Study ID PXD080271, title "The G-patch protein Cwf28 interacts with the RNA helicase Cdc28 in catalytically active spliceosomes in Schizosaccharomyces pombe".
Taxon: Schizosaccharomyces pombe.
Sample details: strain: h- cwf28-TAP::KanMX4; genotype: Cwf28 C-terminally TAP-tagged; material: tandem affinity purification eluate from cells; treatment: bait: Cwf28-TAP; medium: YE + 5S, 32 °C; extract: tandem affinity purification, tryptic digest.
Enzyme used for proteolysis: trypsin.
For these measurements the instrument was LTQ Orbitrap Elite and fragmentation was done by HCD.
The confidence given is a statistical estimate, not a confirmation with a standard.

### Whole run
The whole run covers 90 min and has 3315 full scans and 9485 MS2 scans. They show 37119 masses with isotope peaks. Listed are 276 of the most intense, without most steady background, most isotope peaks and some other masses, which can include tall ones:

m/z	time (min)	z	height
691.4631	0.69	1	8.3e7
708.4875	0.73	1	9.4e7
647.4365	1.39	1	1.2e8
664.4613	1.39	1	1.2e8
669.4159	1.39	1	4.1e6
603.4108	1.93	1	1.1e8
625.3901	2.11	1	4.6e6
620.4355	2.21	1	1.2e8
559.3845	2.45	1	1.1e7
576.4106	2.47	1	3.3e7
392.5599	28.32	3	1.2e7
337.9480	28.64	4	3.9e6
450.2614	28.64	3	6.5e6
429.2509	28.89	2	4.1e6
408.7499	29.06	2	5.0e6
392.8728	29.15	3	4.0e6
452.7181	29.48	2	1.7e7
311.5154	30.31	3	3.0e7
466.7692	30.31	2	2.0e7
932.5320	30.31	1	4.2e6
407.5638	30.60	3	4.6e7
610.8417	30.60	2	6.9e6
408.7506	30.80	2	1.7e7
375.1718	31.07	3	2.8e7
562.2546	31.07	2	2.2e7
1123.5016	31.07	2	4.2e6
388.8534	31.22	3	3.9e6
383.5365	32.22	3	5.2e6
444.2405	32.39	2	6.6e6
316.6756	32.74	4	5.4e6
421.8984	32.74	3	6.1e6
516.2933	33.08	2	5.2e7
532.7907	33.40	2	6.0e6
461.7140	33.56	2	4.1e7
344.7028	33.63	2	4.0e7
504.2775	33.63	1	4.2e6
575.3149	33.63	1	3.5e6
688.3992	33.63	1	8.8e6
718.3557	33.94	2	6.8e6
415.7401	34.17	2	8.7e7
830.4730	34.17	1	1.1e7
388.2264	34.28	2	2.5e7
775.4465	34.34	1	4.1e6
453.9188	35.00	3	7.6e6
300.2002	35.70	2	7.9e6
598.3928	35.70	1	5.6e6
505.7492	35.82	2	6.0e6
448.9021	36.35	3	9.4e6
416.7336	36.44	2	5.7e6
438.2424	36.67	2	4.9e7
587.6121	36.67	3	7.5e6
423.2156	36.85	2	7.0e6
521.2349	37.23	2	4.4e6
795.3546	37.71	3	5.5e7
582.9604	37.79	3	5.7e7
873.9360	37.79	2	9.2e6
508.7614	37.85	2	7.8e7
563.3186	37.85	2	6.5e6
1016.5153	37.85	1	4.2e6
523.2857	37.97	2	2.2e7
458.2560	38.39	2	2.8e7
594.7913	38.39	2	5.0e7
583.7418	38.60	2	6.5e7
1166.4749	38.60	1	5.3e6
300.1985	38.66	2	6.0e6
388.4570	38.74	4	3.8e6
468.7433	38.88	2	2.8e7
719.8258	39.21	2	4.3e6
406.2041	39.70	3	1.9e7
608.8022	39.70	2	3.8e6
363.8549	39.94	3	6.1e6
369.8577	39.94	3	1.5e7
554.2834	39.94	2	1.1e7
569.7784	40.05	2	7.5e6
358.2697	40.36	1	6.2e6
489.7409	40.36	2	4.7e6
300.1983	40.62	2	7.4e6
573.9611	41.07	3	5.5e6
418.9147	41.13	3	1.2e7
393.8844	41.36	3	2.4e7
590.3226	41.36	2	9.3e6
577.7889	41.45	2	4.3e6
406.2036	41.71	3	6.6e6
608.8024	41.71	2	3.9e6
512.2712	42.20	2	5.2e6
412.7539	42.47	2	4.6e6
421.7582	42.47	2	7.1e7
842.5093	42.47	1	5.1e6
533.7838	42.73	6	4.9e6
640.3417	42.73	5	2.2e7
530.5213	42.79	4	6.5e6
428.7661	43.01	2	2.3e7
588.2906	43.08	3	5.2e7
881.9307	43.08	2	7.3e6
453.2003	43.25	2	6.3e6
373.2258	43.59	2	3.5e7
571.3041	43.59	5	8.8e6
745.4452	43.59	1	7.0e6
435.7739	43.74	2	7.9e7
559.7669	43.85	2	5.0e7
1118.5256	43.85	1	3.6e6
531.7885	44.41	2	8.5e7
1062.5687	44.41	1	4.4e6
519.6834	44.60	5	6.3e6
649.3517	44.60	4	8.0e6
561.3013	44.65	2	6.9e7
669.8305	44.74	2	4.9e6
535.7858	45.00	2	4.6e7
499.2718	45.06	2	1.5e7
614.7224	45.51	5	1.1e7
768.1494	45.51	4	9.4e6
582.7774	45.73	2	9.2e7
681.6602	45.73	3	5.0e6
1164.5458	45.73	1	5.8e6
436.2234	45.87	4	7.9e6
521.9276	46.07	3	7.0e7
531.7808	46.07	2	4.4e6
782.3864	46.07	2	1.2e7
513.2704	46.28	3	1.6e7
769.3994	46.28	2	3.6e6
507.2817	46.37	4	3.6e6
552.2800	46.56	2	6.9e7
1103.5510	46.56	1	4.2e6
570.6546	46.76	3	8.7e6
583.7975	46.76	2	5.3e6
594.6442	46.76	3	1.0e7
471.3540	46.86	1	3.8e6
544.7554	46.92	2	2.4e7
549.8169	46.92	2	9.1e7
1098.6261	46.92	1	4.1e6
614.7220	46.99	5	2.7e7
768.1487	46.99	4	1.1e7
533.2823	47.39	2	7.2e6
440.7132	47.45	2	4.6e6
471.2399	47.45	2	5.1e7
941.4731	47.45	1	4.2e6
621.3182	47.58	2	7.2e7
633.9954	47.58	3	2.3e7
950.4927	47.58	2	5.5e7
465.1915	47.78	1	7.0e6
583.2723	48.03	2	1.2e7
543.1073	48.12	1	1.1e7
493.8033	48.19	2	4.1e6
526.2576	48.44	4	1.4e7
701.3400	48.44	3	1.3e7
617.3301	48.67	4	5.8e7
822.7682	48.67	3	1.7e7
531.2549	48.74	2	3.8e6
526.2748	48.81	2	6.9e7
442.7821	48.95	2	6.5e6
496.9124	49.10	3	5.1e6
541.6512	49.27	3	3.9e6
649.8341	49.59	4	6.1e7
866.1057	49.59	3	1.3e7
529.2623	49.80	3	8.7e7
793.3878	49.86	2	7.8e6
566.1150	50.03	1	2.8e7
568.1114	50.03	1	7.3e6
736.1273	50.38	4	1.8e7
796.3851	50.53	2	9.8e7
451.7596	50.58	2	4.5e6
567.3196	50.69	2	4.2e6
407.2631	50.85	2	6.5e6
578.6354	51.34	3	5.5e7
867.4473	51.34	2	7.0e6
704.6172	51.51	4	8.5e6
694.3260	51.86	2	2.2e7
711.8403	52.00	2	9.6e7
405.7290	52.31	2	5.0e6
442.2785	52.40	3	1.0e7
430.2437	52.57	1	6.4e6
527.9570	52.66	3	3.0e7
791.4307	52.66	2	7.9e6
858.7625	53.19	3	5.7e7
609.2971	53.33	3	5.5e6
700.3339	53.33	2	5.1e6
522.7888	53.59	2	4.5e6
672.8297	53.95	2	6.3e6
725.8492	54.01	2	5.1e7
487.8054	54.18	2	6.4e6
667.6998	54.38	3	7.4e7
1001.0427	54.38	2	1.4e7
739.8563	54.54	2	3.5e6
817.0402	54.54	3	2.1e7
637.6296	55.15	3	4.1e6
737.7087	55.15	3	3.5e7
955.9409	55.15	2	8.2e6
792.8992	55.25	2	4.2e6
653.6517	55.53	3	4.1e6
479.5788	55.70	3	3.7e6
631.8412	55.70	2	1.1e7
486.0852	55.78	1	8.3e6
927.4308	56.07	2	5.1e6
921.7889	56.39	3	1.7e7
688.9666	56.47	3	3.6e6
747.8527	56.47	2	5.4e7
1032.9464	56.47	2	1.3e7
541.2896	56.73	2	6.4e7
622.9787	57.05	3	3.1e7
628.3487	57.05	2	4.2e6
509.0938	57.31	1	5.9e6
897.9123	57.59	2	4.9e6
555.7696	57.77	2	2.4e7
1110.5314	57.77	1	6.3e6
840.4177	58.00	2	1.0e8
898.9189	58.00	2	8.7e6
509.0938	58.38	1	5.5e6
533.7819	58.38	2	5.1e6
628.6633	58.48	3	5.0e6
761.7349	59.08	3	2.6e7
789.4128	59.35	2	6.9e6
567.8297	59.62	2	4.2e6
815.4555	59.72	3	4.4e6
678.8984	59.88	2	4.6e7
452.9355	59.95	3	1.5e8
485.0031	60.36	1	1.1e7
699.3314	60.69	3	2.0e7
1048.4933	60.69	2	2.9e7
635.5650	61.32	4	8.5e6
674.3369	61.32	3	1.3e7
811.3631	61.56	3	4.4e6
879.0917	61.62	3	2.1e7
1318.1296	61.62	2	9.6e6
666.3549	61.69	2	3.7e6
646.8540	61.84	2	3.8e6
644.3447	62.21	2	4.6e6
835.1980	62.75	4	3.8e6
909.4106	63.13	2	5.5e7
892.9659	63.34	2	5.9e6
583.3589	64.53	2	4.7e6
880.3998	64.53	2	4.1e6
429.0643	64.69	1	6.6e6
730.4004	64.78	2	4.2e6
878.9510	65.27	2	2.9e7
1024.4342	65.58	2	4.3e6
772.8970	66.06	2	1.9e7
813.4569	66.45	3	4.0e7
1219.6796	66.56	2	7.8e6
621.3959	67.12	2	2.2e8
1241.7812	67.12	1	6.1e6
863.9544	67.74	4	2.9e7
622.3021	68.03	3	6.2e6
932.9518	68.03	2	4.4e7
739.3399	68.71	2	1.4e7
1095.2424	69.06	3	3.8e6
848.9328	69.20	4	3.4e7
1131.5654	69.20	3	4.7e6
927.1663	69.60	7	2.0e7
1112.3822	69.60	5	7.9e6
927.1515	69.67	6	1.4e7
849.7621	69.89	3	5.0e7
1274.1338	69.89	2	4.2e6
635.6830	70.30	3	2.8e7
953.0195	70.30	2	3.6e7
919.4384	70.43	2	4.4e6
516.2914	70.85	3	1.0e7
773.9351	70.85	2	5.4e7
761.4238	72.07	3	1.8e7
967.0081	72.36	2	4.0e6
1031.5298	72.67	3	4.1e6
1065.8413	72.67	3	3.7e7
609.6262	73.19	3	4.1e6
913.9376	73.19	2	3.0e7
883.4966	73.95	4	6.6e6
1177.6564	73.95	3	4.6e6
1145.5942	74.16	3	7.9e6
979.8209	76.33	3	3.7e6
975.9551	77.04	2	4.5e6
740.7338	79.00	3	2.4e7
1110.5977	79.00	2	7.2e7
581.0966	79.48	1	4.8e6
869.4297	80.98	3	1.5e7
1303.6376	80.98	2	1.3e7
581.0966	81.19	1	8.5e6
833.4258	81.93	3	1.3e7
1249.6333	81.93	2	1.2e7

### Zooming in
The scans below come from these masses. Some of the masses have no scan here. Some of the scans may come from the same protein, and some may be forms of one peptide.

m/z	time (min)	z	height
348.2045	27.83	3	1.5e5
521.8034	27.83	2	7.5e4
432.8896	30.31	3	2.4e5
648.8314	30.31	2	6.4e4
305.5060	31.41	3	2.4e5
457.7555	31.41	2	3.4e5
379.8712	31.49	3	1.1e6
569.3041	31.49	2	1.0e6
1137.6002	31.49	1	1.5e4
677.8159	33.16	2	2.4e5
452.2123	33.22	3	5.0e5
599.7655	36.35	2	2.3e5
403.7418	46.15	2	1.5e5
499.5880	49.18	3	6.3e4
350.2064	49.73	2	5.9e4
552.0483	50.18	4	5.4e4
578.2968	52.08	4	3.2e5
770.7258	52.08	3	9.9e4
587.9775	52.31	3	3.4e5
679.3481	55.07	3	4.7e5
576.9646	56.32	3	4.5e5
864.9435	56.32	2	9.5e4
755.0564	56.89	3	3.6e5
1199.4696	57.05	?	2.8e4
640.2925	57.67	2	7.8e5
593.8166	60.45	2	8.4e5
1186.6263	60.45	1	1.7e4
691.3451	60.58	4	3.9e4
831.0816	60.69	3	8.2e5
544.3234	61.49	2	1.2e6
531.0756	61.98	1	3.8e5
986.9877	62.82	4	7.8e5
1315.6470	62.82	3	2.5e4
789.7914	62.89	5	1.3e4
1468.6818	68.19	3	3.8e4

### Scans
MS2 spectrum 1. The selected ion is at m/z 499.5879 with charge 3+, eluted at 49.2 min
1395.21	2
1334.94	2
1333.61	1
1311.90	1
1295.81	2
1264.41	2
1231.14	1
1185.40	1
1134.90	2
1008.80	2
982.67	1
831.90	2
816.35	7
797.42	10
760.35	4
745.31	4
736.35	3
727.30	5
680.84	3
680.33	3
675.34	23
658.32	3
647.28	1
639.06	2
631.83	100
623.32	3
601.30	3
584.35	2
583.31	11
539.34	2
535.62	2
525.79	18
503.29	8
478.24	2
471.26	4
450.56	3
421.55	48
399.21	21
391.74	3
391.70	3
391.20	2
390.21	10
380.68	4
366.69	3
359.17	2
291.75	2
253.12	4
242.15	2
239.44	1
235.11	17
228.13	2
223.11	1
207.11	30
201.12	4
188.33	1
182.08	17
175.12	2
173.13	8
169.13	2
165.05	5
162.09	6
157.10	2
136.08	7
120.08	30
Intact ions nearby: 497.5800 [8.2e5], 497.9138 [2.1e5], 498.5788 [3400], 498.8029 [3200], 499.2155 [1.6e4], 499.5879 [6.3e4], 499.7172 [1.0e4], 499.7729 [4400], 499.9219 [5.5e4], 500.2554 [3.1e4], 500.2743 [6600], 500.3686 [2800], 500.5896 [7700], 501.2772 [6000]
Call: FSPDDRYILSAGR
Confidence: high, 99%
From: Elongator complex protein 2 (elp2, O94533)
Marked peaks: 120.08 immonium F, 136.08 immonium Y, 173.13 int. LS-CO, 175.12 y1, 201.12 int. LS, 207.11 a2, 235.11 b2, 390.21 y4, 421.55 y11 3+, 450.56 y12 3+, 503.29 y5, 525.79 y9 2+, 583.31 y10 2+, 623.32 y11-NH3 2+, 631.83 y11 2+, 647.28 int. PDDRY, 675.34 y12 2+

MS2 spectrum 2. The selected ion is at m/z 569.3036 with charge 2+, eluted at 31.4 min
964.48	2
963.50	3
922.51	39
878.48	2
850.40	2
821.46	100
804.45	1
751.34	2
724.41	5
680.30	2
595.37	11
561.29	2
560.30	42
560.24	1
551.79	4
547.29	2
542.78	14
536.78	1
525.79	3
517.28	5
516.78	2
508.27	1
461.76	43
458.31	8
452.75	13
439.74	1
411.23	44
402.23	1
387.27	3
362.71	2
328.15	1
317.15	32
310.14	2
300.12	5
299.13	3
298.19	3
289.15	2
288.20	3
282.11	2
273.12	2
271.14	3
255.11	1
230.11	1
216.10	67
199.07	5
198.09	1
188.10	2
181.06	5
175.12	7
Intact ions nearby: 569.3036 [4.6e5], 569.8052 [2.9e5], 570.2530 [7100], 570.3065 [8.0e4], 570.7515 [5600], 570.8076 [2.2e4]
Call: SQTPEHAVIR
Confidence: high, 99%
From: Elongator complex protein 2 (elp2, O94533)
Marked peaks: 175.12 y1, 188.10 a2, 198.09 b2-H2O, 199.07 b2-NH3, 216.10 b2, 230.11 int. QT, 288.20 y2, 289.15 a3, 298.19 y5 2+, 299.13 b3-H2O, 300.12 b3-NH3, 310.14 int. TPE-H2O, 317.15 b3, 328.15 int. TPE, 362.71 y6 2+, 387.27 y3, 402.23 y7-H2O 2+, 411.23 y7 2+, 452.75 y8-H2O 2+, 458.31 y4, 461.76 y8 2+, 516.78 y9-H2O 2+, 517.28 y9-NH3 2+, 525.79 y9 2+, 560.30 precursor-H2O 2+, 595.37 y5, 680.30 b6, 724.41 y6, 751.34 b7, 821.46 y7, 850.40 b8, 922.51 y8

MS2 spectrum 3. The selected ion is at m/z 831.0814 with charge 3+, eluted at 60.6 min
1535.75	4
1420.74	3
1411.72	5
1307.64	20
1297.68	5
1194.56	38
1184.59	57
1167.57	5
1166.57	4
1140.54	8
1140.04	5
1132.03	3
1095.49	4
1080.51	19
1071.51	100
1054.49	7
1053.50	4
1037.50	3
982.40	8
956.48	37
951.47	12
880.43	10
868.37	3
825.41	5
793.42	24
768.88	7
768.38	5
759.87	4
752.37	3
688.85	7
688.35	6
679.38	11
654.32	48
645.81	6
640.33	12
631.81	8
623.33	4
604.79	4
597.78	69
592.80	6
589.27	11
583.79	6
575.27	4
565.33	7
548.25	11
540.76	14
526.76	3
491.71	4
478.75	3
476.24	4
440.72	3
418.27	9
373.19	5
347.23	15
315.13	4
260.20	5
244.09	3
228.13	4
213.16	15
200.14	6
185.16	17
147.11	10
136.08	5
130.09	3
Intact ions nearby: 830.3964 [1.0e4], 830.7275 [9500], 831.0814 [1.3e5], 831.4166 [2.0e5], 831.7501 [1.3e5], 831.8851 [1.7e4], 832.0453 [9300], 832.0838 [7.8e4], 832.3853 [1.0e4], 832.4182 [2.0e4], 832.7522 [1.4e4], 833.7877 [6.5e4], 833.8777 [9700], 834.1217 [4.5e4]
Call: LVC[Carbamidomethyl]LHEQAENLLDYNNFASIK
Confidence: high, 99%
From: Elongator complex protein 2 (elp2, O94533)
Marked peaks: 130.09 y1-NH3, 136.08 immonium Y, 147.11 y1, 185.16 a2, 200.14 int. NL-CO, 213.16 b2, 228.13 int. NL, 244.09 int. EN, 260.20 y2, 315.13 int. AEN, 347.23 y3, 373.19 b3, 418.27 y4, 440.72 b7 2+, 476.24 b8 2+, 478.75 y8 2+, 540.76 b9 2+, 565.33 y5, 589.27 b10-NH3 2+, 592.80 y10 2+, 597.78 b10 2+, 623.33 b5, 645.81 b11-NH3 2+, 654.32 b11 2+, 679.38 y6, 752.37 b6, 759.87 b13-NH3 2+, 768.38 b13 2+, 768.88 b13 2+ iso1, 793.42 y7, 825.41 precursor-NH3 3+, 880.43 b7, 951.47 b8, 956.48 y8, 1037.50 b17 2+, 1053.50 y9-H2O, 1054.49 y9-NH3, 1071.51 y9, 1080.51 b9, 1140.04 y19 2+, 1140.54 y19 2+ iso1, 1166.57 y10-H2O, 1167.57 y10-NH3, 1184.59 y10, 1194.56 b10, 1297.68 y11, 1307.64 b11, 1411.72 y12, 1535.75 b13

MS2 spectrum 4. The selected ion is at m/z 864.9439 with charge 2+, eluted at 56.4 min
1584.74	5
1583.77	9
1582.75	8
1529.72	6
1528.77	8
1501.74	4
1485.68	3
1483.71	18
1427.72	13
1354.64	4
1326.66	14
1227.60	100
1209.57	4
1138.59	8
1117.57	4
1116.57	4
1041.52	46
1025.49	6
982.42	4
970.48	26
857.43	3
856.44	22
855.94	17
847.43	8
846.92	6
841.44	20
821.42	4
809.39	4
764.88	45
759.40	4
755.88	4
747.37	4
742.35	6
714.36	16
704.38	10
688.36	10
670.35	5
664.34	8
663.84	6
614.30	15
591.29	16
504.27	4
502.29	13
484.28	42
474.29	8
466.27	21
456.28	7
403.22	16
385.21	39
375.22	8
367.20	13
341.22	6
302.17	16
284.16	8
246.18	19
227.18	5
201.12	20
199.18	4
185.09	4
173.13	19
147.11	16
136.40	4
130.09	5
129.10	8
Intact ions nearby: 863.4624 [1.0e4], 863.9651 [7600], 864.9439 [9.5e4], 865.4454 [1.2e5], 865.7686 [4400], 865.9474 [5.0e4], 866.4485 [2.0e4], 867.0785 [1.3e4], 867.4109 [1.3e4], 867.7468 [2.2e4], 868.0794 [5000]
Call: SLTTVWAEHLSEEVK
Confidence: high, 99%
From: Large ribosomal subunit protein uL3A (rpl301, P40372) (or a close relative)
Marked peaks: 129.10 y1-H2O, 130.09 y1-NH3, 147.11 y1, 173.13 a2, 201.12 b2, 246.18 y2, 284.16 b3-H2O, 302.17 b3, 375.22 y3, 385.21 b4-H2O, 403.22 b4, 474.29 a5, 484.28 b5-H2O, 502.29 b5, 504.27 y4, 591.29 y5, 614.30 y10 2+, 663.84 y11 2+, 664.34 y11 2+ iso1, 670.35 b6-H2O, 688.36 b6, 704.38 y6, 714.36 y12 2+, 742.35 b13 2+, 755.88 y13-H2O 2+, 759.40 b7, 764.88 y13 2+, 821.42 y14 2+, 841.44 y7, 855.94 precursor-H2O 2+, 856.44 precursor-H2O 2+ iso1, 970.48 y8, 1025.49 b9, 1041.52 y9, 1138.59 b10, 1227.60 y10, 1326.66 y11, 1354.64 b12, 1427.72 y12, 1483.71 b13, 1528.77 y13

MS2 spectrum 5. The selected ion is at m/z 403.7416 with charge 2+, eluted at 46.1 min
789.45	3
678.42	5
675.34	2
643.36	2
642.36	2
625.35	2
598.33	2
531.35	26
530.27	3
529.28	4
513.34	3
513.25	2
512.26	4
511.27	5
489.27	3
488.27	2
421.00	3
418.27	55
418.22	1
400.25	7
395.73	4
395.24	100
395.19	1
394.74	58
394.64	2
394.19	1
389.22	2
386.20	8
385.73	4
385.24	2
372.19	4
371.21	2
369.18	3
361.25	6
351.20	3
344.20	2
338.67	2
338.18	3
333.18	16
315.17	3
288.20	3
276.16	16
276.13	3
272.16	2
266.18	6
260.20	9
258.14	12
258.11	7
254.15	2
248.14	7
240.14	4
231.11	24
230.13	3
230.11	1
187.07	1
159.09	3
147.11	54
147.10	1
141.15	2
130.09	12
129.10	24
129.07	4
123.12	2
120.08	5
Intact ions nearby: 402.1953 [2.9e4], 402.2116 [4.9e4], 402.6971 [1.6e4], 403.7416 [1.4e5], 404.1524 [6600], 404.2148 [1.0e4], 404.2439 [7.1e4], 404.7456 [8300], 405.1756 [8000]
Call: QFLGTLK
Confidence: high, 99%
From: Large ribosomal subunit protein uL3A (rpl301, P40372) (or a close relative)
Marked peaks: 120.08 immonium F, 129.10 y1-H2O, 130.09 y1-NH3, 147.11 y1, 248.14 a2, 254.15 int. LGT-H2O, 260.20 y2, 266.18 y5 2+, 272.16 int. LGT, 276.13 b2, 361.25 y3, 371.21 b3-H2O, 372.19 b3-NH3, 389.22 b3, 394.74 precursor-H2O 2+, 400.25 y4-H2O, 418.27 y4, 513.34 y5-H2O, 529.28 b5-H2O, 531.35 y5, 642.36 b6-H2O, 678.42 y6

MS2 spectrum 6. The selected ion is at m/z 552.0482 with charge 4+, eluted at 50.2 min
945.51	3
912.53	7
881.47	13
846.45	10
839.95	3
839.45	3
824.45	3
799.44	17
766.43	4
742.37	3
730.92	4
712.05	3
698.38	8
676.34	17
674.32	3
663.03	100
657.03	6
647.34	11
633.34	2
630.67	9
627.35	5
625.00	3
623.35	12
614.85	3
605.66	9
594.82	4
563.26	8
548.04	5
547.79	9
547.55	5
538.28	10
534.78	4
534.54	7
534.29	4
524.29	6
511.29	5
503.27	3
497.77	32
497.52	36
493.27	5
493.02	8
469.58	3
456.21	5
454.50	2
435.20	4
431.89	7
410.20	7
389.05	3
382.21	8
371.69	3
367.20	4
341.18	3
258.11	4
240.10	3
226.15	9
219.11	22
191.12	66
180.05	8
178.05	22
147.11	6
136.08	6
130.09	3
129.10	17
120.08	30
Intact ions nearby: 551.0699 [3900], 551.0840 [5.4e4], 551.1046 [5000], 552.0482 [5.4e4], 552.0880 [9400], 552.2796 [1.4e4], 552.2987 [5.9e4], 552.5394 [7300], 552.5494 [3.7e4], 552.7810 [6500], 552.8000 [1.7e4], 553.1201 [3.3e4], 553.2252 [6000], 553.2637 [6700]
Call: AFPKDDASKPVHLTAFLGYK
Confidence: high, 99%
From: Large ribosomal subunit protein uL3A (rpl301, P40372) (or a close relative)
Marked peaks: 120.08 immonium F, 129.10 y1-H2O, 130.09 y1-NH3, 136.08 immonium Y, 147.11 y1, 191.12 a2, 219.11 b2, 226.15 int. PK, 341.18 y6-NH3 2+, 367.20 y3, 431.89 b12 3+, 456.21 int. PKDD, 469.58 b13 3+, 497.52 y18 4+, 497.77 y18 4+ iso1, 503.27 b14 3+, 511.29 y14 3+, 534.29 y19 4+, 534.54 y19 4+ iso1, 534.78 y19 4+ iso2, 547.55 precursor-H2O 4+, 547.79 precursor-NH3 4+, 548.04 precursor-NH3 4+ iso1, 614.85 y11-NH3 2+, 623.35 y11 2+, 627.35 y5, 630.67 y17 3+, 647.34 b12 2+, 663.03 y18 3+, 674.32 b6, 698.38 y6, 712.05 y19 3+, 730.92 y13 2+, 766.43 y14 2+, 799.44 y7, 881.47 y16 2+, 912.53 y8, 945.51 y17 2+

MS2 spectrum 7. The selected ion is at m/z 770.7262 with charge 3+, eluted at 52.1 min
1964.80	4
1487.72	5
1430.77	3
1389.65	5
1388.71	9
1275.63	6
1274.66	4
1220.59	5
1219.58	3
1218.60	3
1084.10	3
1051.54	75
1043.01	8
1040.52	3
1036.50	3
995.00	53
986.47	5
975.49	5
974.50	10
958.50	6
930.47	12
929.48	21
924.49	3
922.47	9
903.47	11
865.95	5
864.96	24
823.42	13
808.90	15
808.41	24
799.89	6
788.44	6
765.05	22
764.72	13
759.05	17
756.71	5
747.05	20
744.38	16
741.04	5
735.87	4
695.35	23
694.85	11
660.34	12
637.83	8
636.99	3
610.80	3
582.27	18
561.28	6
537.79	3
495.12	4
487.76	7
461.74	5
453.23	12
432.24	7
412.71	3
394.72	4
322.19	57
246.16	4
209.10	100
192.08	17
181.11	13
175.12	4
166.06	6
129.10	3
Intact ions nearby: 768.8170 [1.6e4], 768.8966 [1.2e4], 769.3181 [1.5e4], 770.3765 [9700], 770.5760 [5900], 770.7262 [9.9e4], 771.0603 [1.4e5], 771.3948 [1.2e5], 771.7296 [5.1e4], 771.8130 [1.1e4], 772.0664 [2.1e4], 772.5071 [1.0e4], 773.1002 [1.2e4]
Call: AHLMEIQVNGGSVADKVEWAR
Confidence: high, 99%
From: Large ribosomal subunit protein uL3A (rpl301, P40372) (or a close relative)
Marked peaks: 175.12 y1, 181.11 a2, 209.10 b2, 246.16 y2, 322.19 b3, 394.72 y6 2+, 432.24 y3, 453.23 b4, 461.74 b8 2+, 487.76 y8 2+, 561.28 y4, 582.27 b5, 637.83 y12 2+, 660.34 y5, 694.85 y13 2+, 695.35 b6, 735.87 y14-NH3 2+, 744.38 y14 2+, 747.05 y20 3+, 764.72 precursor-H2O 3+, 765.05 precursor-NH3 3+, 788.44 y6, 799.89 y15-NH3 2+, 808.41 y15 2+, 823.42 b7, 864.96 y16 2+, 903.47 y7, 922.47 b8, 929.48 y17 2+, 974.50 y8, 986.47 y18-NH3 2+, 995.00 y18 2+, 1043.01 y19-NH3 2+, 1051.54 y19 2+, 1219.58 b12-H2O, 1220.59 b12-NH3, 1274.66 y12, 1388.71 y13

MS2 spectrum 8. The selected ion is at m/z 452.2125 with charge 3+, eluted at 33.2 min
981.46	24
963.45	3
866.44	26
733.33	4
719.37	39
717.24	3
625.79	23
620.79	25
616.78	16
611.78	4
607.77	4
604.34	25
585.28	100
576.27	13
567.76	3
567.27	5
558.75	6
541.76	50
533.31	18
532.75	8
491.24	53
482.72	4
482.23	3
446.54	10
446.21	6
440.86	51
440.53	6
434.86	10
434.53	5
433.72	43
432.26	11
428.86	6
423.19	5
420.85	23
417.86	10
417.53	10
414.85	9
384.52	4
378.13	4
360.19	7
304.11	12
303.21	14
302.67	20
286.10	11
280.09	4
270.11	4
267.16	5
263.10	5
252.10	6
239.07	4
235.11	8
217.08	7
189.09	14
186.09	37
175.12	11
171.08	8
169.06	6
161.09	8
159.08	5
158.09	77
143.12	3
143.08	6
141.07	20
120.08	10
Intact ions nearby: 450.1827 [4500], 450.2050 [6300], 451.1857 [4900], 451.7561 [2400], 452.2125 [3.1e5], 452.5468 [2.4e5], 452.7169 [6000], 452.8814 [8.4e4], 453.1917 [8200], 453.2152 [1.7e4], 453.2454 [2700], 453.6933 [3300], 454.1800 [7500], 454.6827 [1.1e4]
Call: NASTDFDATEKR
Confidence: high, 99%
From: Large ribosomal subunit protein uL3A (rpl301, P40372) (or a close relative)
Marked peaks: 120.08 immonium F, 141.07 int. AS-H2O, 158.09 a2, 159.08 int. AS, 161.09 int. ST-CO, 169.06 b2-NH3, 171.08 int. ST-H2O, 175.12 y1, 186.09 b2, 189.09 int. ST, 217.08 int. TD, 235.11 int. DF-CO, 263.10 int. DF, 267.16 y4 2+, 286.10 int. STD-H2O, 302.67 y5 2+, 303.21 y2, 304.11 int. STD, 360.19 y6 2+, 378.13 int. DFD, 432.26 y3, 433.72 y7 2+, 446.21 precursor-H2O 3+, 446.54 precursor-NH3 3+, 482.23 y8-H2O 2+, 482.72 y8-NH3 2+, 491.24 y8 2+, 532.75 y9-H2O 2+, 533.31 y4, 541.76 y9 2+, 576.27 y10-H2O 2+, 585.28 y10 2+, 604.34 y5, 611.78 y11-H2O 2+, 620.79 y11 2+, 719.37 y6, 866.44 y7, 963.45 y8-H2O, 981.46 y8

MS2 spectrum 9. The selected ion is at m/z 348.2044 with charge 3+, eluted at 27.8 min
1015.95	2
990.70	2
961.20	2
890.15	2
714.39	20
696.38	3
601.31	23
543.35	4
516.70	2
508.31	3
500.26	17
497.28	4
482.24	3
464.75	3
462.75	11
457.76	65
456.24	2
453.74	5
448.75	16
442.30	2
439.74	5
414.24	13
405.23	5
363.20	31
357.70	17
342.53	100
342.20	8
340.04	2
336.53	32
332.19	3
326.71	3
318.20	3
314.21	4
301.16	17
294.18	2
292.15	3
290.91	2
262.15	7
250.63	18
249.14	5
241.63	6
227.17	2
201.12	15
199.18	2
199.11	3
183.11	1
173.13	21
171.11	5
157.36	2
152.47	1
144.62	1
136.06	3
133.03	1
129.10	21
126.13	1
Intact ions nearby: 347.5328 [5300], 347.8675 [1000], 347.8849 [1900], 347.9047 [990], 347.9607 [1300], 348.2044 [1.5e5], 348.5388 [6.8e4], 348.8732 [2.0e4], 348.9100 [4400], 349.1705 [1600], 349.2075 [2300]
Call: KSLLTHTSR
Confidence: high, 99%
From: Large ribosomal subunit protein uL3A (rpl301, P40372) (or a close relative)
Marked peaks: 173.13 int. SL-CO, 183.11 int. SL-H2O, 199.11 b2-NH3, 199.18 int. LL-CO, 201.12 int. SL, 227.17 int. LL, 241.63 y4-H2O 2+, 250.63 y4 2+, 262.15 y2, 292.15 y5-H2O 2+, 301.16 y5 2+, 314.21 int. SLL, 332.19 b6-NH3 2+, 342.20 precursor-H2O 3+, 342.53 precursor-NH3 3+, 357.70 y6 2+, 363.20 y3, 405.23 y7-H2O 2+, 414.24 y7 2+, 442.30 b4, 448.75 y8-H2O 2+, 457.76 y8 2+, 482.24 y4-H2O, 500.26 y4, 543.35 b5, 601.31 y5, 696.38 y6-H2O, 714.39 y6

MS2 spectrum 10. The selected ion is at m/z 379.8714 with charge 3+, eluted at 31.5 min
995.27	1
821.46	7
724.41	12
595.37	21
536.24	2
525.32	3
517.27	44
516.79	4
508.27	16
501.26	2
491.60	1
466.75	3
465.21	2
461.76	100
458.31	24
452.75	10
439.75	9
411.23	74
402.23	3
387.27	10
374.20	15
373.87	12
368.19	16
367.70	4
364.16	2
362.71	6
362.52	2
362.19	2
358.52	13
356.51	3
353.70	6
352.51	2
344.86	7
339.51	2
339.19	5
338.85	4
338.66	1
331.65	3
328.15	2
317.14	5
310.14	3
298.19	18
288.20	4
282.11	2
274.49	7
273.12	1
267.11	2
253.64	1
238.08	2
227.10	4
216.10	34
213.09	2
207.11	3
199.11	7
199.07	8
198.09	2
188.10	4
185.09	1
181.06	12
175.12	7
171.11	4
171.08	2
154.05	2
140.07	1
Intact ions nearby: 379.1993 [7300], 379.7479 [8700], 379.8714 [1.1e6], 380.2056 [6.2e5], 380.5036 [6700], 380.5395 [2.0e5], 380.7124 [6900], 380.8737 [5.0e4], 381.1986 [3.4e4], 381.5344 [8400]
The same neutral mass as scan 2, at another charge and at about the same time. Recurring here: scan 2's y4, y5, y5 2+, y6, y6 2+, y7, y7 2+ and y8 2+.
Call: SQTPEHAVIR
Confidence: high, 99%
From: Elongator complex protein 2 (elp2, O94533)
Marked peaks: 171.11 int. AV, 175.12 y1, 188.10 a2, 198.09 b2-H2O, 199.07 b2-NH3, 199.11 int. TP, 216.10 b2, 227.10 int. PE, 267.11 int. EH, 274.49 y7 3+, 288.20 y2, 298.19 y5 2+, 310.14 int. TPE-H2O, 317.14 b3, 328.15 int. TPE, 331.65 b6-H2O 2+, 353.70 y6-H2O 2+, 362.71 y6 2+, 364.16 int. PEH, 373.87 precursor-H2O 3+, 374.20 precursor-NH3 3+, 387.27 y3, 402.23 y7-H2O 2+, 411.23 y7 2+, 452.75 y8-H2O 2+, 458.31 y4, 461.76 y8 2+, 465.21 int. TPEH, 516.79 y9-H2O 2+, 517.27 y9-NH3 2+, 595.37 y5, 724.41 y6, 821.46 y7

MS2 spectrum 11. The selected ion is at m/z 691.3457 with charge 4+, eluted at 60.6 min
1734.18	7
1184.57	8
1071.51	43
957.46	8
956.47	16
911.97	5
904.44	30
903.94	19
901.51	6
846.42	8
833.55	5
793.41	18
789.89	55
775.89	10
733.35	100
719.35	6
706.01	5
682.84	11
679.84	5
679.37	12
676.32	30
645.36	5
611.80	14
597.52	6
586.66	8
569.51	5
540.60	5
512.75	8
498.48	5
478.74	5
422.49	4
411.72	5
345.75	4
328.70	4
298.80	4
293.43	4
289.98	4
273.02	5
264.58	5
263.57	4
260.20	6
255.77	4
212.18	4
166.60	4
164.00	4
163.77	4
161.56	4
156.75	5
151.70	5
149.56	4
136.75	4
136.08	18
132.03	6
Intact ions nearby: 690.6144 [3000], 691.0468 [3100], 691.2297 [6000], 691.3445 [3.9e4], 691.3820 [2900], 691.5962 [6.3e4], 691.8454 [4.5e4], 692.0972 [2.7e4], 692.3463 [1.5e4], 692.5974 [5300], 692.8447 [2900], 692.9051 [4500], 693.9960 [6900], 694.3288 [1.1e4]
Compared with scan 3, the neutral mass is about 271.13 Da heavier. Recurring here: scan 3's y2, y6, y7, y8, y8 2+, y9 and y10. Shifted by that mass, divided by the ion's charge: that scan's b8 2+ to 611.80 (b10 2+ here), b9 2+ to 676.32 (b11 2+ here), b10 2+ to 733.35 (b12 2+ here), b11 2+ to 789.89 (b13 2+ here), b13 2+ to 903.94 (b15 2+ here).
Call: DRLVC[Carbamidomethyl]LHEQAENLLDYNNFASIK
Confidence: fairly high, 90%
From: Elongator complex protein 2 (elp2, O94533)
Marked peaks: 136.08 immonium Y, 260.20 y2, 478.74 y8 2+, 611.80 b10 2+, 676.32 b11 2+, 679.37 y6, 733.35 b12 2+, 789.89 b13 2+, 793.41 y7, 846.42 b14 2+, 903.94 b15 2+, 904.44 b15 2+ iso1, 956.47 y8, 1071.51 y9, 1184.57 y10

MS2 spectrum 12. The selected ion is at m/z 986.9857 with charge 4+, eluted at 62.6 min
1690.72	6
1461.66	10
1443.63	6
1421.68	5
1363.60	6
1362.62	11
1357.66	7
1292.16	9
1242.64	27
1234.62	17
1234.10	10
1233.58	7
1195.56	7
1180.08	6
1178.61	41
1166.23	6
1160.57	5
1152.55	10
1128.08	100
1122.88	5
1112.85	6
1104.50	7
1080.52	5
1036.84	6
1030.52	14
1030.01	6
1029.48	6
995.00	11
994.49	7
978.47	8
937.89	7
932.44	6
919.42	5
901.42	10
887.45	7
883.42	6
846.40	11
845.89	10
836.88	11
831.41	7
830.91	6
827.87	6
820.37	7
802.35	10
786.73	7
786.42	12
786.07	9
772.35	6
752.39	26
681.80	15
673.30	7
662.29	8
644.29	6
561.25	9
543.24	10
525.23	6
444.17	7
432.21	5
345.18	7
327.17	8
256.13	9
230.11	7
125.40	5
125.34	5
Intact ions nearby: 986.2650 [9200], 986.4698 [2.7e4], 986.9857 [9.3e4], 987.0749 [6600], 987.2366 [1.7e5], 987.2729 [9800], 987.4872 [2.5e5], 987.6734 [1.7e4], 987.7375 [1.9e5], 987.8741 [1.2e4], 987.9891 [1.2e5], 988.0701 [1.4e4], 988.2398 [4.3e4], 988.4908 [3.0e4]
Call: ATTASETGTVNAEEVQTPVADVIGSLNHPPFEEHLQR
Confidence: fairly high, 90%
From: Elongator complex protein 2 (elp2, O94533)
Marked peaks: 230.11 int. QT, 256.13 b3-H2O, 327.17 b4-H2O, 345.18 b4, 432.21 b5, 444.17 int. NAEE, 543.24 b6-H2O, 561.25 b6, 644.29 b7-H2O, 662.29 b7, 752.39 y20 3+, 786.07 y21 3+, 802.35 b9-H2O, 820.37 b9, 830.91 y14 2+, 831.41 y14 2+ iso1, 887.45 y15 2+, 901.42 b10-H2O, 919.42 b10, 994.49 y17 2+, 995.00 y17 2+ iso1, 1030.01 y18 2+, 1104.50 b12, 1128.08 y20 2+, 1178.61 y21 2+, 1233.58 b13, 1234.10 y22-NH3 2+, 1242.64 y22 2+, 1292.16 y23 2+, 1362.62 b14, 1461.66 b15

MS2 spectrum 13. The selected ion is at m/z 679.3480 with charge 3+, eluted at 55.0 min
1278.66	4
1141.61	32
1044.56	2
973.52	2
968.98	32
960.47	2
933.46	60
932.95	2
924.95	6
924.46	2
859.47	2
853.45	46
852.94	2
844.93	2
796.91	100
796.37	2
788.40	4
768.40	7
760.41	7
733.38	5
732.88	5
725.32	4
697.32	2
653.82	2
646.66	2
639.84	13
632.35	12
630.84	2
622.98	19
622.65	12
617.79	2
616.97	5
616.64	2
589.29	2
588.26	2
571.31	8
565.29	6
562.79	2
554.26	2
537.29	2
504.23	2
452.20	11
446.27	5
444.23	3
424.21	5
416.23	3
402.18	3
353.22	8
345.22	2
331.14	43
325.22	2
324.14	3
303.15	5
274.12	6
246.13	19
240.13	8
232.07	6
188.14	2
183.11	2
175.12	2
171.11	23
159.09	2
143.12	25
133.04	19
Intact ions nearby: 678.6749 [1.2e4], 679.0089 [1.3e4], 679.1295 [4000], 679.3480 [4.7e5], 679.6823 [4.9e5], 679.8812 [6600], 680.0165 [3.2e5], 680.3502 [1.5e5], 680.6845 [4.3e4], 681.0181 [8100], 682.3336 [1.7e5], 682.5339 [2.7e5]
Call: VAC[Carbamidomethyl]IGAWHPANVQWTVAR
Confidence: high, 99%
From: Large ribosomal subunit protein uL3A (rpl301, P40372) (or a close relative)
Marked peaks: 133.04 immonium C(cam), 143.12 a2, 159.09 immonium W, 171.11 b2, 175.12 y1, 232.07 int. AC[Carbamidomethyl], 246.13 int. C[Carbamidomethyl]I-CO, 274.12 int. C[Carbamidomethyl]I, 303.15 a3, 324.14 int. WH, 331.14 b3, 345.22 y3, 402.18 int. AC[Carbamidomethyl]IG, 416.23 a4, 444.23 b4, 446.27 y4, 452.20 int. GAWH, 562.79 y10-NH3 2+, 571.31 y10 2+, 622.65 y16 3+, 622.98 y16 3+ iso1, 630.84 y11-H2O 2+, 632.35 y5, 639.84 y11 2+, 732.88 y12 2+, 733.38 y12 2+ iso1, 760.41 y6, 768.40 y13 2+, 788.40 y14-NH3 2+, 796.91 y14 2+, 844.93 y15-NH3 2+, 853.45 y15 2+, 859.47 y7, 924.46 y16-H2O 2+, 924.95 y16-NH3 2+, 933.46 y16 2+, 960.47 y17-NH3 2+, 968.98 y17 2+, 973.52 y8, 1044.56 y9, 1141.61 y10, 1278.66 y11

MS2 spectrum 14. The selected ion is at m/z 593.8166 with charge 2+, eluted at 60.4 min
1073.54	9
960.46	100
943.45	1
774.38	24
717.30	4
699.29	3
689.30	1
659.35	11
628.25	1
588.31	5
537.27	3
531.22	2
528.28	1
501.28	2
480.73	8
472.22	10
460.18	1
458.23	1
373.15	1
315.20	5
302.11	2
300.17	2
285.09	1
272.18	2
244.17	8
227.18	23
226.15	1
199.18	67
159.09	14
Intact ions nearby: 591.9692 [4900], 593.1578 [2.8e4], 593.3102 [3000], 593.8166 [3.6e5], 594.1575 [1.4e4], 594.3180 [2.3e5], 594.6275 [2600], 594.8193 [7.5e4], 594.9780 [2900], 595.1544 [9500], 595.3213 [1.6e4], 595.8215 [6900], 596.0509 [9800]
Call: IIWDASWAPK
Confidence: high, 99%
From: Elongator complex protein 2 (elp2, O94533)
Marked peaks: 159.09 immonium W, 199.18 a2, 226.15 y2-H2O, 227.18 b2, 244.17 y2, 272.18 int. IW-CO, 300.17 int. IW, 302.11 int. WD, 315.20 y3, 373.15 int. WDA, 460.18 int. WDAS, 472.22 y8-NH3 2+, 480.73 y8 2+, 501.28 y4, 528.28 b4, 537.27 y9 2+, 588.31 y5, 659.35 y6, 774.38 y7, 960.46 y8, 1073.54 y9

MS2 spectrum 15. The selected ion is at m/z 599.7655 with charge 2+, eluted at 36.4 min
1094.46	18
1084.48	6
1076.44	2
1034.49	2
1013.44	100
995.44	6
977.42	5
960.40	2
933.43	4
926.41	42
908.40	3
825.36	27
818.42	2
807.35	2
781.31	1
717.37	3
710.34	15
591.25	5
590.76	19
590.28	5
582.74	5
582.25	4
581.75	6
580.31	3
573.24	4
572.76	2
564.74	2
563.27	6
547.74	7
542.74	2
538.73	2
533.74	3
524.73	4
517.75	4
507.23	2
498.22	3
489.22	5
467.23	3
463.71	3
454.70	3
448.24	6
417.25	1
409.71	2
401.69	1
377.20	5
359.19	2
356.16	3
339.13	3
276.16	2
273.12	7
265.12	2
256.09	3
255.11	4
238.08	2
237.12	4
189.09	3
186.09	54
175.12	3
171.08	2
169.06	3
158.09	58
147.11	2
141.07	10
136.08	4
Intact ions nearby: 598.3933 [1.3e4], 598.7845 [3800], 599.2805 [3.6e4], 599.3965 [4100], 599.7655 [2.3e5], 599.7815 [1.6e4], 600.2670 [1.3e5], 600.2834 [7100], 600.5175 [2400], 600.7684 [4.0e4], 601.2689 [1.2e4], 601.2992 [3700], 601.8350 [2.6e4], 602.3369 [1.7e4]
Relative to scan 8, this peptide measures about 156.10 Da lighter. Recurring here: that scan's b2. Moved by the same mass: scan 8's y2 to 147.11 (y1 here), y3 to 276.16 (y2 here), y4 to 377.20 (y3 here), y5 to 448.24 (y4 here), y6 to 563.27 (y5 here).
Call: NASTDFDATEK
Confidence: high, 99%
From: Large ribosomal subunit protein uL3A (rpl301, P40372) (or a close relative)
Marked peaks: 147.11 y1, 158.09 a2, 169.06 b2-NH3, 171.08 int. ST-H2O, 186.09 b2, 189.09 int. ST, 255.11 b3-H2O, 256.09 b3-NH3, 273.12 b3, 276.16 y2, 356.16 b4-H2O, 377.20 y3, 448.24 y4, 454.70 y8-H2O 2+, 463.71 y8 2+, 498.22 y9-H2O 2+, 507.23 y9 2+, 533.74 y10-H2O 2+, 542.74 y10 2+, 563.27 y5, 590.76 precursor-H2O 2+, 591.25 precursor-NH3 2+, 710.34 y6, 807.35 y7-H2O, 825.36 y7, 908.40 y8-H2O, 926.41 y8, 995.44 y9-H2O, 1013.44 y9, 1084.48 y10
Further peaks fit a co-eluting peptide: YTDTHYLER [z=2] - 175.12 y1, 265.12 b2, 417.25 y3, 580.31 y4, 717.37 y5, 781.31 b6, 1034.49 y8

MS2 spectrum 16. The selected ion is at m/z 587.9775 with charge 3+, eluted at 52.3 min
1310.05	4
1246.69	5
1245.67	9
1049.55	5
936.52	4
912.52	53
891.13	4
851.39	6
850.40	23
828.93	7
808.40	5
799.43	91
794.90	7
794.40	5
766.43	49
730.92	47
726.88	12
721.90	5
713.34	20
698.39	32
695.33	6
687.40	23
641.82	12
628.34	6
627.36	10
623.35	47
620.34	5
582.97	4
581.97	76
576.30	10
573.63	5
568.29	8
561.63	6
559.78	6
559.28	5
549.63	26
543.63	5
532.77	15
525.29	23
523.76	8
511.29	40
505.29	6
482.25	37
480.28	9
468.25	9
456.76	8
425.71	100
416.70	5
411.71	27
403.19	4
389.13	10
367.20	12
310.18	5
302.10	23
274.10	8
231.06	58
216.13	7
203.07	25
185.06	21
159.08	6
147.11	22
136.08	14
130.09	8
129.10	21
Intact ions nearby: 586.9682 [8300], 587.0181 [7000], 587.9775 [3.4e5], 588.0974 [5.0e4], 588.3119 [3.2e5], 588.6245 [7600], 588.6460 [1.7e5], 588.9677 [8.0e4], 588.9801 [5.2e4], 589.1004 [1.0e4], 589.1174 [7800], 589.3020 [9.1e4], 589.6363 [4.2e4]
Against scan 6, the neutral mass is about 443.25 Da lighter. The peaks in common include that scan's y5, y6, y7, y8, y11 2+, y13 2+, y14 2+ and y14 3+. Moved by the same mass, divided by the ion's charge: scan 6's b6 to 231.06 (b2 here), b12 2+ to 425.71 (b8 2+ here).
Call: DDASKPVHLTAFLGYK
Confidence: high, 99%
From: Large ribosomal subunit protein uL3A (rpl301, P40372) (or a close relative)
Marked peaks: 129.10 y1-H2O, 130.09 y1-NH3, 136.08 immonium Y, 147.11 y1, 159.08 int. AS, 203.07 a2, 216.13 int. SK, 231.06 b2, 274.10 a3, 302.10 b3, 310.18 y2, 367.20 y3, 389.13 b4, 416.70 b8-H2O 2+, 425.71 b8 2+, 456.76 y8 2+, 480.28 y4, 482.25 b9 2+, 511.29 y14 3+, 523.76 b10-H2O 2+, 525.29 y9 2+, 532.77 b10 2+, 549.63 y15 3+, 559.28 b11-H2O 2+, 559.78 b11-NH3 2+, 568.29 b11 2+, 581.97 precursor-H2O 3+, 623.35 y11 2+, 627.36 y5, 641.82 b12 2+, 687.40 y12 2+, 695.33 b7-H2O, 698.39 y6, 713.34 b7, 726.88 b14 2+, 730.92 y13 2+, 766.43 y14 2+, 799.43 y7, 808.40 b15 2+, 850.40 b8, 912.52 y8

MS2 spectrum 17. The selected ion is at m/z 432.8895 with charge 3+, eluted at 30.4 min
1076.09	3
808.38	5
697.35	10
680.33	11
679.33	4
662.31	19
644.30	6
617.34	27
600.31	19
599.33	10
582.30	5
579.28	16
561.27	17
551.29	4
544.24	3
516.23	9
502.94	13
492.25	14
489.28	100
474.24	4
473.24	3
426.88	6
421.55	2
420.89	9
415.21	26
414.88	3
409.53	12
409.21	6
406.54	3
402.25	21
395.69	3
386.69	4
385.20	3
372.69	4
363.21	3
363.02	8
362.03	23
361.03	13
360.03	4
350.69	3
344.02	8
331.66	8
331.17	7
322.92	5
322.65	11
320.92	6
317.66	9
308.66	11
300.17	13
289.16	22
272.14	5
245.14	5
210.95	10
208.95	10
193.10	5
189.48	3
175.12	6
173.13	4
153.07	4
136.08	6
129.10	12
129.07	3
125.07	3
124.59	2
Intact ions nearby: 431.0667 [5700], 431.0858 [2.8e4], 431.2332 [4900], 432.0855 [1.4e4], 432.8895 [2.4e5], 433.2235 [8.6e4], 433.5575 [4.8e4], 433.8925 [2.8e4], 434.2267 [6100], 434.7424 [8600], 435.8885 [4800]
Call: KYAESTQSINR
Confidence: high, 99%
From: Large ribosomal subunit protein uL3A (rpl301, P40372) (or a close relative)
Marked peaks: 136.08 immonium Y, 175.12 y1, 245.14 y4 2+, 272.14 y2-NH3, 289.16 y2, 300.17 y5-H2O 2+, 331.66 b6-H2O 2+, 350.69 y6-H2O 2+, 363.21 b3, 395.69 b7-H2O 2+, 402.25 y3, 426.88 precursor-H2O 3+, 474.24 b4-H2O, 489.28 y4, 492.25 b4, 561.27 b5-H2O, 579.28 b5, 599.33 y5-H2O, 600.31 y5-NH3, 617.34 y5, 662.31 b6-H2O, 680.33 b6, 808.38 b7

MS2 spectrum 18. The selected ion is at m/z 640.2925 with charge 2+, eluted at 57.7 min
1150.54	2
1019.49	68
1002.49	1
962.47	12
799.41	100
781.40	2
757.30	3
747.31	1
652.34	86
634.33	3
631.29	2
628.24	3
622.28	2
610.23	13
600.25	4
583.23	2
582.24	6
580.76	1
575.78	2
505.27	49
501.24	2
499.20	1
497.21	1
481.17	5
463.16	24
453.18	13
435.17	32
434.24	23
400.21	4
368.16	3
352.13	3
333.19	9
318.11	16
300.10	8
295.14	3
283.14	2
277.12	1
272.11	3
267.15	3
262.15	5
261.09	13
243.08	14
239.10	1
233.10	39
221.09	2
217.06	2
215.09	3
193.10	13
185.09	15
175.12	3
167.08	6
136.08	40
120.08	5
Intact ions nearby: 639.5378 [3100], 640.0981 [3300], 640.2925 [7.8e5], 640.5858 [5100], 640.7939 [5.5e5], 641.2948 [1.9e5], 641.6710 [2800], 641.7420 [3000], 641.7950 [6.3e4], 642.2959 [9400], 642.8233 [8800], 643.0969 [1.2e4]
Call: EMGYFFATASR
Confidence: high, 99%
From: Elongator complex protein 2 (elp2, O94533)
Marked peaks: 120.08 immonium F, 136.08 immonium Y, 175.12 y1, 193.10 int. GY-CO, 221.09 int. GY, 233.10 a2, 243.08 b2-H2O, 261.09 b2, 262.15 y2, 267.15 int. FF-CO, 295.14 int. FF, 300.10 b3-H2O, 318.11 b3, 333.19 y3, 352.13 int. MGY, 368.16 int. GYF, 400.21 y7 2+, 434.24 y4, 453.18 a4, 463.16 b4-H2O, 481.17 b4, 499.20 int. MGYF, 501.24 y9-H2O 2+, 505.27 y5, 600.25 a5, 610.23 b5-H2O, 628.24 b5, 631.29 precursor-H2O 2+, 634.33 y6-H2O, 652.34 y6, 757.30 b6-H2O, 781.40 y7-H2O, 799.41 y7, 962.47 y8, 1019.49 y9, 1150.54 y10

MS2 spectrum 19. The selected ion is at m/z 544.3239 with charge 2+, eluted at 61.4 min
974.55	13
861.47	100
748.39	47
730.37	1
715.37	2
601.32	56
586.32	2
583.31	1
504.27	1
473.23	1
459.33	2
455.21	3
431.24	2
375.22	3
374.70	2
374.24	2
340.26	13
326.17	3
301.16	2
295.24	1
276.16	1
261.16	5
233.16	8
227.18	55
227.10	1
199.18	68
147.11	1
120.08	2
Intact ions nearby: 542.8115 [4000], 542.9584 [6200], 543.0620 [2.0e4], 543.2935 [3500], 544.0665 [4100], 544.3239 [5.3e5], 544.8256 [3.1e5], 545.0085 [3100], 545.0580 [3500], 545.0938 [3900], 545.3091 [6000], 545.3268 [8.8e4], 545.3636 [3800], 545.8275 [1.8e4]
Call: LLLFPEVEK
Confidence: high, 99%
From: Elongator complex protein 2 (elp2, O94533)
Marked peaks: 120.08 immonium F, 147.11 y1, 199.18 a2, 227.10 int. PE, 227.18 b2, 233.16 int. LF-CO, 261.16 int. LF, 276.16 y2, 301.16 y5 2+, 326.17 int. PEV, 340.26 b3, 374.24 int. LLF, 374.70 y6 2+, 375.22 y3, 431.24 y7 2+, 455.21 int. PEVE, 504.27 y4, 583.31 y5-H2O, 601.32 y5, 730.37 y6-H2O, 748.39 y6, 861.47 y7, 974.55 y8

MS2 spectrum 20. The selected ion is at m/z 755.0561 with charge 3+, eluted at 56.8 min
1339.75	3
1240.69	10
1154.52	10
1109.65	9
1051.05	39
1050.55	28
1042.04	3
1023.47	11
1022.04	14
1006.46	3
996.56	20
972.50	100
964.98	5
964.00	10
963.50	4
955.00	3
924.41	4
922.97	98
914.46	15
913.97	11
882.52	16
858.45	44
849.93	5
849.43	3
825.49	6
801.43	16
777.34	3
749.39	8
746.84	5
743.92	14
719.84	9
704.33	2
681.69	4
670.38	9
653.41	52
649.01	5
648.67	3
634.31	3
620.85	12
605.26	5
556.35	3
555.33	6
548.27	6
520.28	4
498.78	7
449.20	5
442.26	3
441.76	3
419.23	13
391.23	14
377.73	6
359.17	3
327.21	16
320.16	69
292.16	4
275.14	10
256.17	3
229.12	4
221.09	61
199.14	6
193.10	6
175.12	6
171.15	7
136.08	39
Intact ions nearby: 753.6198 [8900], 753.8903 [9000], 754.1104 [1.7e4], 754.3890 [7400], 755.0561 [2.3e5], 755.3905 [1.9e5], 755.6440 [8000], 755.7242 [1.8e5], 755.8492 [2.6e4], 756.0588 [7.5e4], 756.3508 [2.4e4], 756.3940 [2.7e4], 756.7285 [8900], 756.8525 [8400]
Call: YGVVENDFVMLNGATPGPVKR
Confidence: high, 99%
From: Large ribosomal subunit protein uL3A (rpl301, P40372) (or a close relative)
Marked peaks: 136.08 immonium Y, 171.15 int. VV-CO, 175.12 y1, 193.10 a2, 199.14 int. VV, 221.09 b2, 229.12 int. VE, 256.17 int. GVV, 292.16 a3, 320.16 b3, 327.21 y6 2+, 359.17 int. MLN, 377.73 y7 2+, 391.23 a4, 419.23 b4, 441.76 y9 2+, 442.26 y9 2+ iso1, 498.78 y10 2+, 520.28 a5, 548.27 b5, 555.33 y11 2+, 556.35 y5, 620.85 y12 2+, 648.67 y18 3+, 649.01 y18 3+ iso1, 653.41 y6, 670.38 y13 2+, 743.92 y14 2+, 749.39 precursor-NH3 3+, 777.34 b7, 801.43 y15 2+, 825.49 y8, 849.93 y16-NH3 2+, 858.45 y16 2+, 882.52 y9, 913.97 y17-H2O 2+, 914.46 y17-NH3 2+, 922.97 y17 2+, 924.41 b8, 963.50 y18-H2O 2+, 964.00 y18-H2O 2+ iso1, 972.50 y18 2+, 996.56 y10, 1006.46 b9-NH3, 1022.04 y19 2+, 1023.47 b9, 1042.04 y20-NH3 2+, 1050.55 y20 2+, 1051.05 y20 2+ iso1, 1109.65 y11, 1154.52 b10, 1240.69 y12, 1339.75 y13

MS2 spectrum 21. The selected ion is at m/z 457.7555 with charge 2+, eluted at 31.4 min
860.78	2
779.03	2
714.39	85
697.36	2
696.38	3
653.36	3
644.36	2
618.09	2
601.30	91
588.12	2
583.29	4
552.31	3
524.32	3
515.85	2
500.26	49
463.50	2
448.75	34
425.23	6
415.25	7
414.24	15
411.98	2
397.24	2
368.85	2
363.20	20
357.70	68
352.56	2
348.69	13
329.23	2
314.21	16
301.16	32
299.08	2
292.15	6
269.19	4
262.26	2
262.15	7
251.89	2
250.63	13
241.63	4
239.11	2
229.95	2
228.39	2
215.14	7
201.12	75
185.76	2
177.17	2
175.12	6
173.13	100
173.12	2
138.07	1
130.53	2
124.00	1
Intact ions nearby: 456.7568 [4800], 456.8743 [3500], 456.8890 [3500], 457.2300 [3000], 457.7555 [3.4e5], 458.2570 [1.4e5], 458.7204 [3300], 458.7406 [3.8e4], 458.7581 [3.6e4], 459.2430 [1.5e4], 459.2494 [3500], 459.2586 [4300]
Relative to scan 9, this peptide measures about 128.09 Da lighter. Shared peaks include scan 9's y3, y4, y4 2+, y5, y5 2+, y6, y6 2+ and y7 2+. Shifted by that mass: that scan's b4 to 314.21 (b3 here), b5 to 415.25 (b4 here).
Call: SLLTHTSR
Confidence: high, 99%
From: Large ribosomal subunit protein uL3A (rpl301, P40372) (or a close relative)
Marked peaks: 173.13 a2, 175.12 y1, 201.12 b2, 215.14 int. LT, 239.11 int. TH, 241.63 y4-H2O 2+, 250.63 y4 2+, 262.15 y2, 292.15 y5-H2O 2+, 301.16 y5 2+, 314.21 b3, 348.69 y6-H2O 2+, 357.70 y6 2+, 363.20 y3, 397.24 b4-H2O, 414.24 y7 2+, 415.25 b4, 448.75 precursor-H2O 2+, 500.26 y4, 524.32 a5, 552.31 b5, 583.29 y5-H2O, 601.30 y5, 653.36 b6, 696.38 y6-H2O, 697.36 y6-NH3, 714.39 y6

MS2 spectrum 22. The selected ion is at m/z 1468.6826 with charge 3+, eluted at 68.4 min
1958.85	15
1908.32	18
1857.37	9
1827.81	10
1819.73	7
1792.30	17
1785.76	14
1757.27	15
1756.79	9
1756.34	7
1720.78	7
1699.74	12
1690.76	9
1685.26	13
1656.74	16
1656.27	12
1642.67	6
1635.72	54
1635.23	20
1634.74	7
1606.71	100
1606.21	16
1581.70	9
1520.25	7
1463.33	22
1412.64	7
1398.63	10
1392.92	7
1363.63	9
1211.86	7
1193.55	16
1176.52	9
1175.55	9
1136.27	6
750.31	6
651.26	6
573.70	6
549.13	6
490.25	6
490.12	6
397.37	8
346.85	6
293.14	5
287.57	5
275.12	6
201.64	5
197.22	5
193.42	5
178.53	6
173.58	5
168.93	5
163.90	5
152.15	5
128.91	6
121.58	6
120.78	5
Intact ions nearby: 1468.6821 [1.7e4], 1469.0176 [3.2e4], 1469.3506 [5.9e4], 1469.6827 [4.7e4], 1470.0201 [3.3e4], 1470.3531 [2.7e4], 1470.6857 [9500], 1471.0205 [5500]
Call: unidentified

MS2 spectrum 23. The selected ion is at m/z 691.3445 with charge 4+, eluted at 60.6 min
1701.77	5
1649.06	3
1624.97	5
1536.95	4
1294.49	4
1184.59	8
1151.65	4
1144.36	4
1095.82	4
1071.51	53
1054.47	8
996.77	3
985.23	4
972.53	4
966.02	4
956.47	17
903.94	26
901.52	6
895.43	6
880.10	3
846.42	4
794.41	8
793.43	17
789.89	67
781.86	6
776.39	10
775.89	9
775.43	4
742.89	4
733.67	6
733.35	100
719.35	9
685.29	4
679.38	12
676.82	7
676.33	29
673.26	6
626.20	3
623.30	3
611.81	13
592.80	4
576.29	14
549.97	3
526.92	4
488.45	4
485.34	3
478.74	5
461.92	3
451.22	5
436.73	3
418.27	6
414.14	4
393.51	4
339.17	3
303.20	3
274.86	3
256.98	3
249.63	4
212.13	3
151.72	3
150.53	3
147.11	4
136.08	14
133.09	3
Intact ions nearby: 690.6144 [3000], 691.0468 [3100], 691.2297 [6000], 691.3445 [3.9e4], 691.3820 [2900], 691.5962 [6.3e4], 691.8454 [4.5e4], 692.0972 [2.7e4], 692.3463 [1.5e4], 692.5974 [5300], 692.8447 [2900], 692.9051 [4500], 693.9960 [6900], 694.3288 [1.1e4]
The same precursor as scan 11 and at about the same time. Recurring here: scan 11's b14 2+, b15 2+, y6, y7, y8, y8 2+, y9 and y10.
Call: DRLVC[Carbamidomethyl]LHEQAENLLDYNNFASIK
Confidence: high, 99%
From: Elongator complex protein 2 (elp2, O94533)
Marked peaks: 136.08 immonium Y, 147.11 y1, 418.27 y4, 451.22 b11 3+, 478.74 y8 2+, 526.92 b13 3+, 576.29 b9 2+, 592.80 y10 2+, 611.81 b10 2+, 676.33 b11 2+, 679.38 y6, 733.35 b12 2+, 776.39 y7-NH3, 789.89 b13 2+, 793.43 y7, 846.42 b14 2+, 895.43 b15-NH3 2+, 903.94 b15 2+, 956.47 y8, 1054.47 y9-NH3, 1071.51 y9, 1184.59 y10

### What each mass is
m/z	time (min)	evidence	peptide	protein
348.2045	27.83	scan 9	KSLLTHTSR	rpl301 (or a close relative)
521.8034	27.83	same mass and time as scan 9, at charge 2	KSLLTHTSR	rpl301 (or a close relative)
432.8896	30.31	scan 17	KYAESTQSINR	rpl301 (or a close relative)
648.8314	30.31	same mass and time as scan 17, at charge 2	KYAESTQSINR	rpl301 (or a close relative)
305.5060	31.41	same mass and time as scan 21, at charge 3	SLLTHTSR	rpl301 (or a close relative)
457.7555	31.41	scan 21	SLLTHTSR	rpl301 (or a close relative)
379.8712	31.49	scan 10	SQTPEHAVIR	elp2
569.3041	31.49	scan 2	SQTPEHAVIR	elp2
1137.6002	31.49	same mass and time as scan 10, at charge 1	SQTPEHAVIR	elp2
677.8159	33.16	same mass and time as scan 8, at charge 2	NASTDFDATEKR	rpl301 (or a close relative)
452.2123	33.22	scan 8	NASTDFDATEKR	rpl301 (or a close relative)
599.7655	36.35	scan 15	NASTDFDATEK	rpl301 (or a close relative)
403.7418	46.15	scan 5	QFLGTLK	rpl301 (or a close relative)
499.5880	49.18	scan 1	FSPDDRYILSAGR	elp2
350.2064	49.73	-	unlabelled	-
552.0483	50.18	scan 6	AFPKDDASKPVHLTAFLGYK	rpl301 (or a close relative)
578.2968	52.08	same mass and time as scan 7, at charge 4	AHLMEIQVNGGSVADKVEWAR	rpl301 (or a close relative)
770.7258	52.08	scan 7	AHLMEIQVNGGSVADKVEWAR	rpl301 (or a close relative)
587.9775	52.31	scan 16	DDASKPVHLTAFLGYK	rpl301 (or a close relative)
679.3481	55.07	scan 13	VAC[Carbamidomethyl]IGAWHPANVQWTVAR	rpl301 (or a close relative)
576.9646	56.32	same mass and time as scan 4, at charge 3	SLTTVWAEHLSEEVK	rpl301 (or a close relative)
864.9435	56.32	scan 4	SLTTVWAEHLSEEVK	rpl301 (or a close relative)
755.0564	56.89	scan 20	YGVVENDFVMLNGATPGPVKR	rpl301 (or a close relative)
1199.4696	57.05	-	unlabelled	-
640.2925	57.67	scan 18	EMGYFFATASR	elp2
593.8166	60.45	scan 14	IIWDASWAPK	elp2
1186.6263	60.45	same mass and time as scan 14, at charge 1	IIWDASWAPK	elp2
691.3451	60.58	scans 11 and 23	DRLVC[Carbamidomethyl]LHEQAENLLDYNNFASIK	elp2
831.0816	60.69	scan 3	LVC[Carbamidomethyl]LHEQAENLLDYNNFASIK	elp2
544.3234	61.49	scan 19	LLLFPEVEK	elp2
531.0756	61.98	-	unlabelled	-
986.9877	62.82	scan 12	ATTASETGTVNAEEVQTPVADVIGSLNHPPFEEHLQR	elp2
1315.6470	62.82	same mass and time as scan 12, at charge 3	ATTASETGTVNAEEVQTPVADVIGSLNHPPFEEHLQR	elp2
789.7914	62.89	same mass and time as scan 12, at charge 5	ATTASETGTVNAEEVQTPVADVIGSLNHPPFEEHLQR	elp2
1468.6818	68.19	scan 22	unlabelled	-

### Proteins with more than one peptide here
- Scans 1, 2, 3, 10, 11, 12, 14, 18, 19 and 23: 8 peptides of Elongator complex protein 2 (elp2, O94533). These scans cover residues 481-526, 552-561, 586-621 and 626-646 of its 760 residues.
- Scans 4, 5, 6, 7, 8, 9, 13, 15, 16, 17, 20 and 21: 12 peptides of Large ribosomal subunit protein uL3A (rpl301, P40372). These scans cover residues 31-50, 101-115, 136-146, 176-196, 249-266, 293-304, 314-334, 340-348 and 378-384 of its 388 residues. Each could also come from a close relative.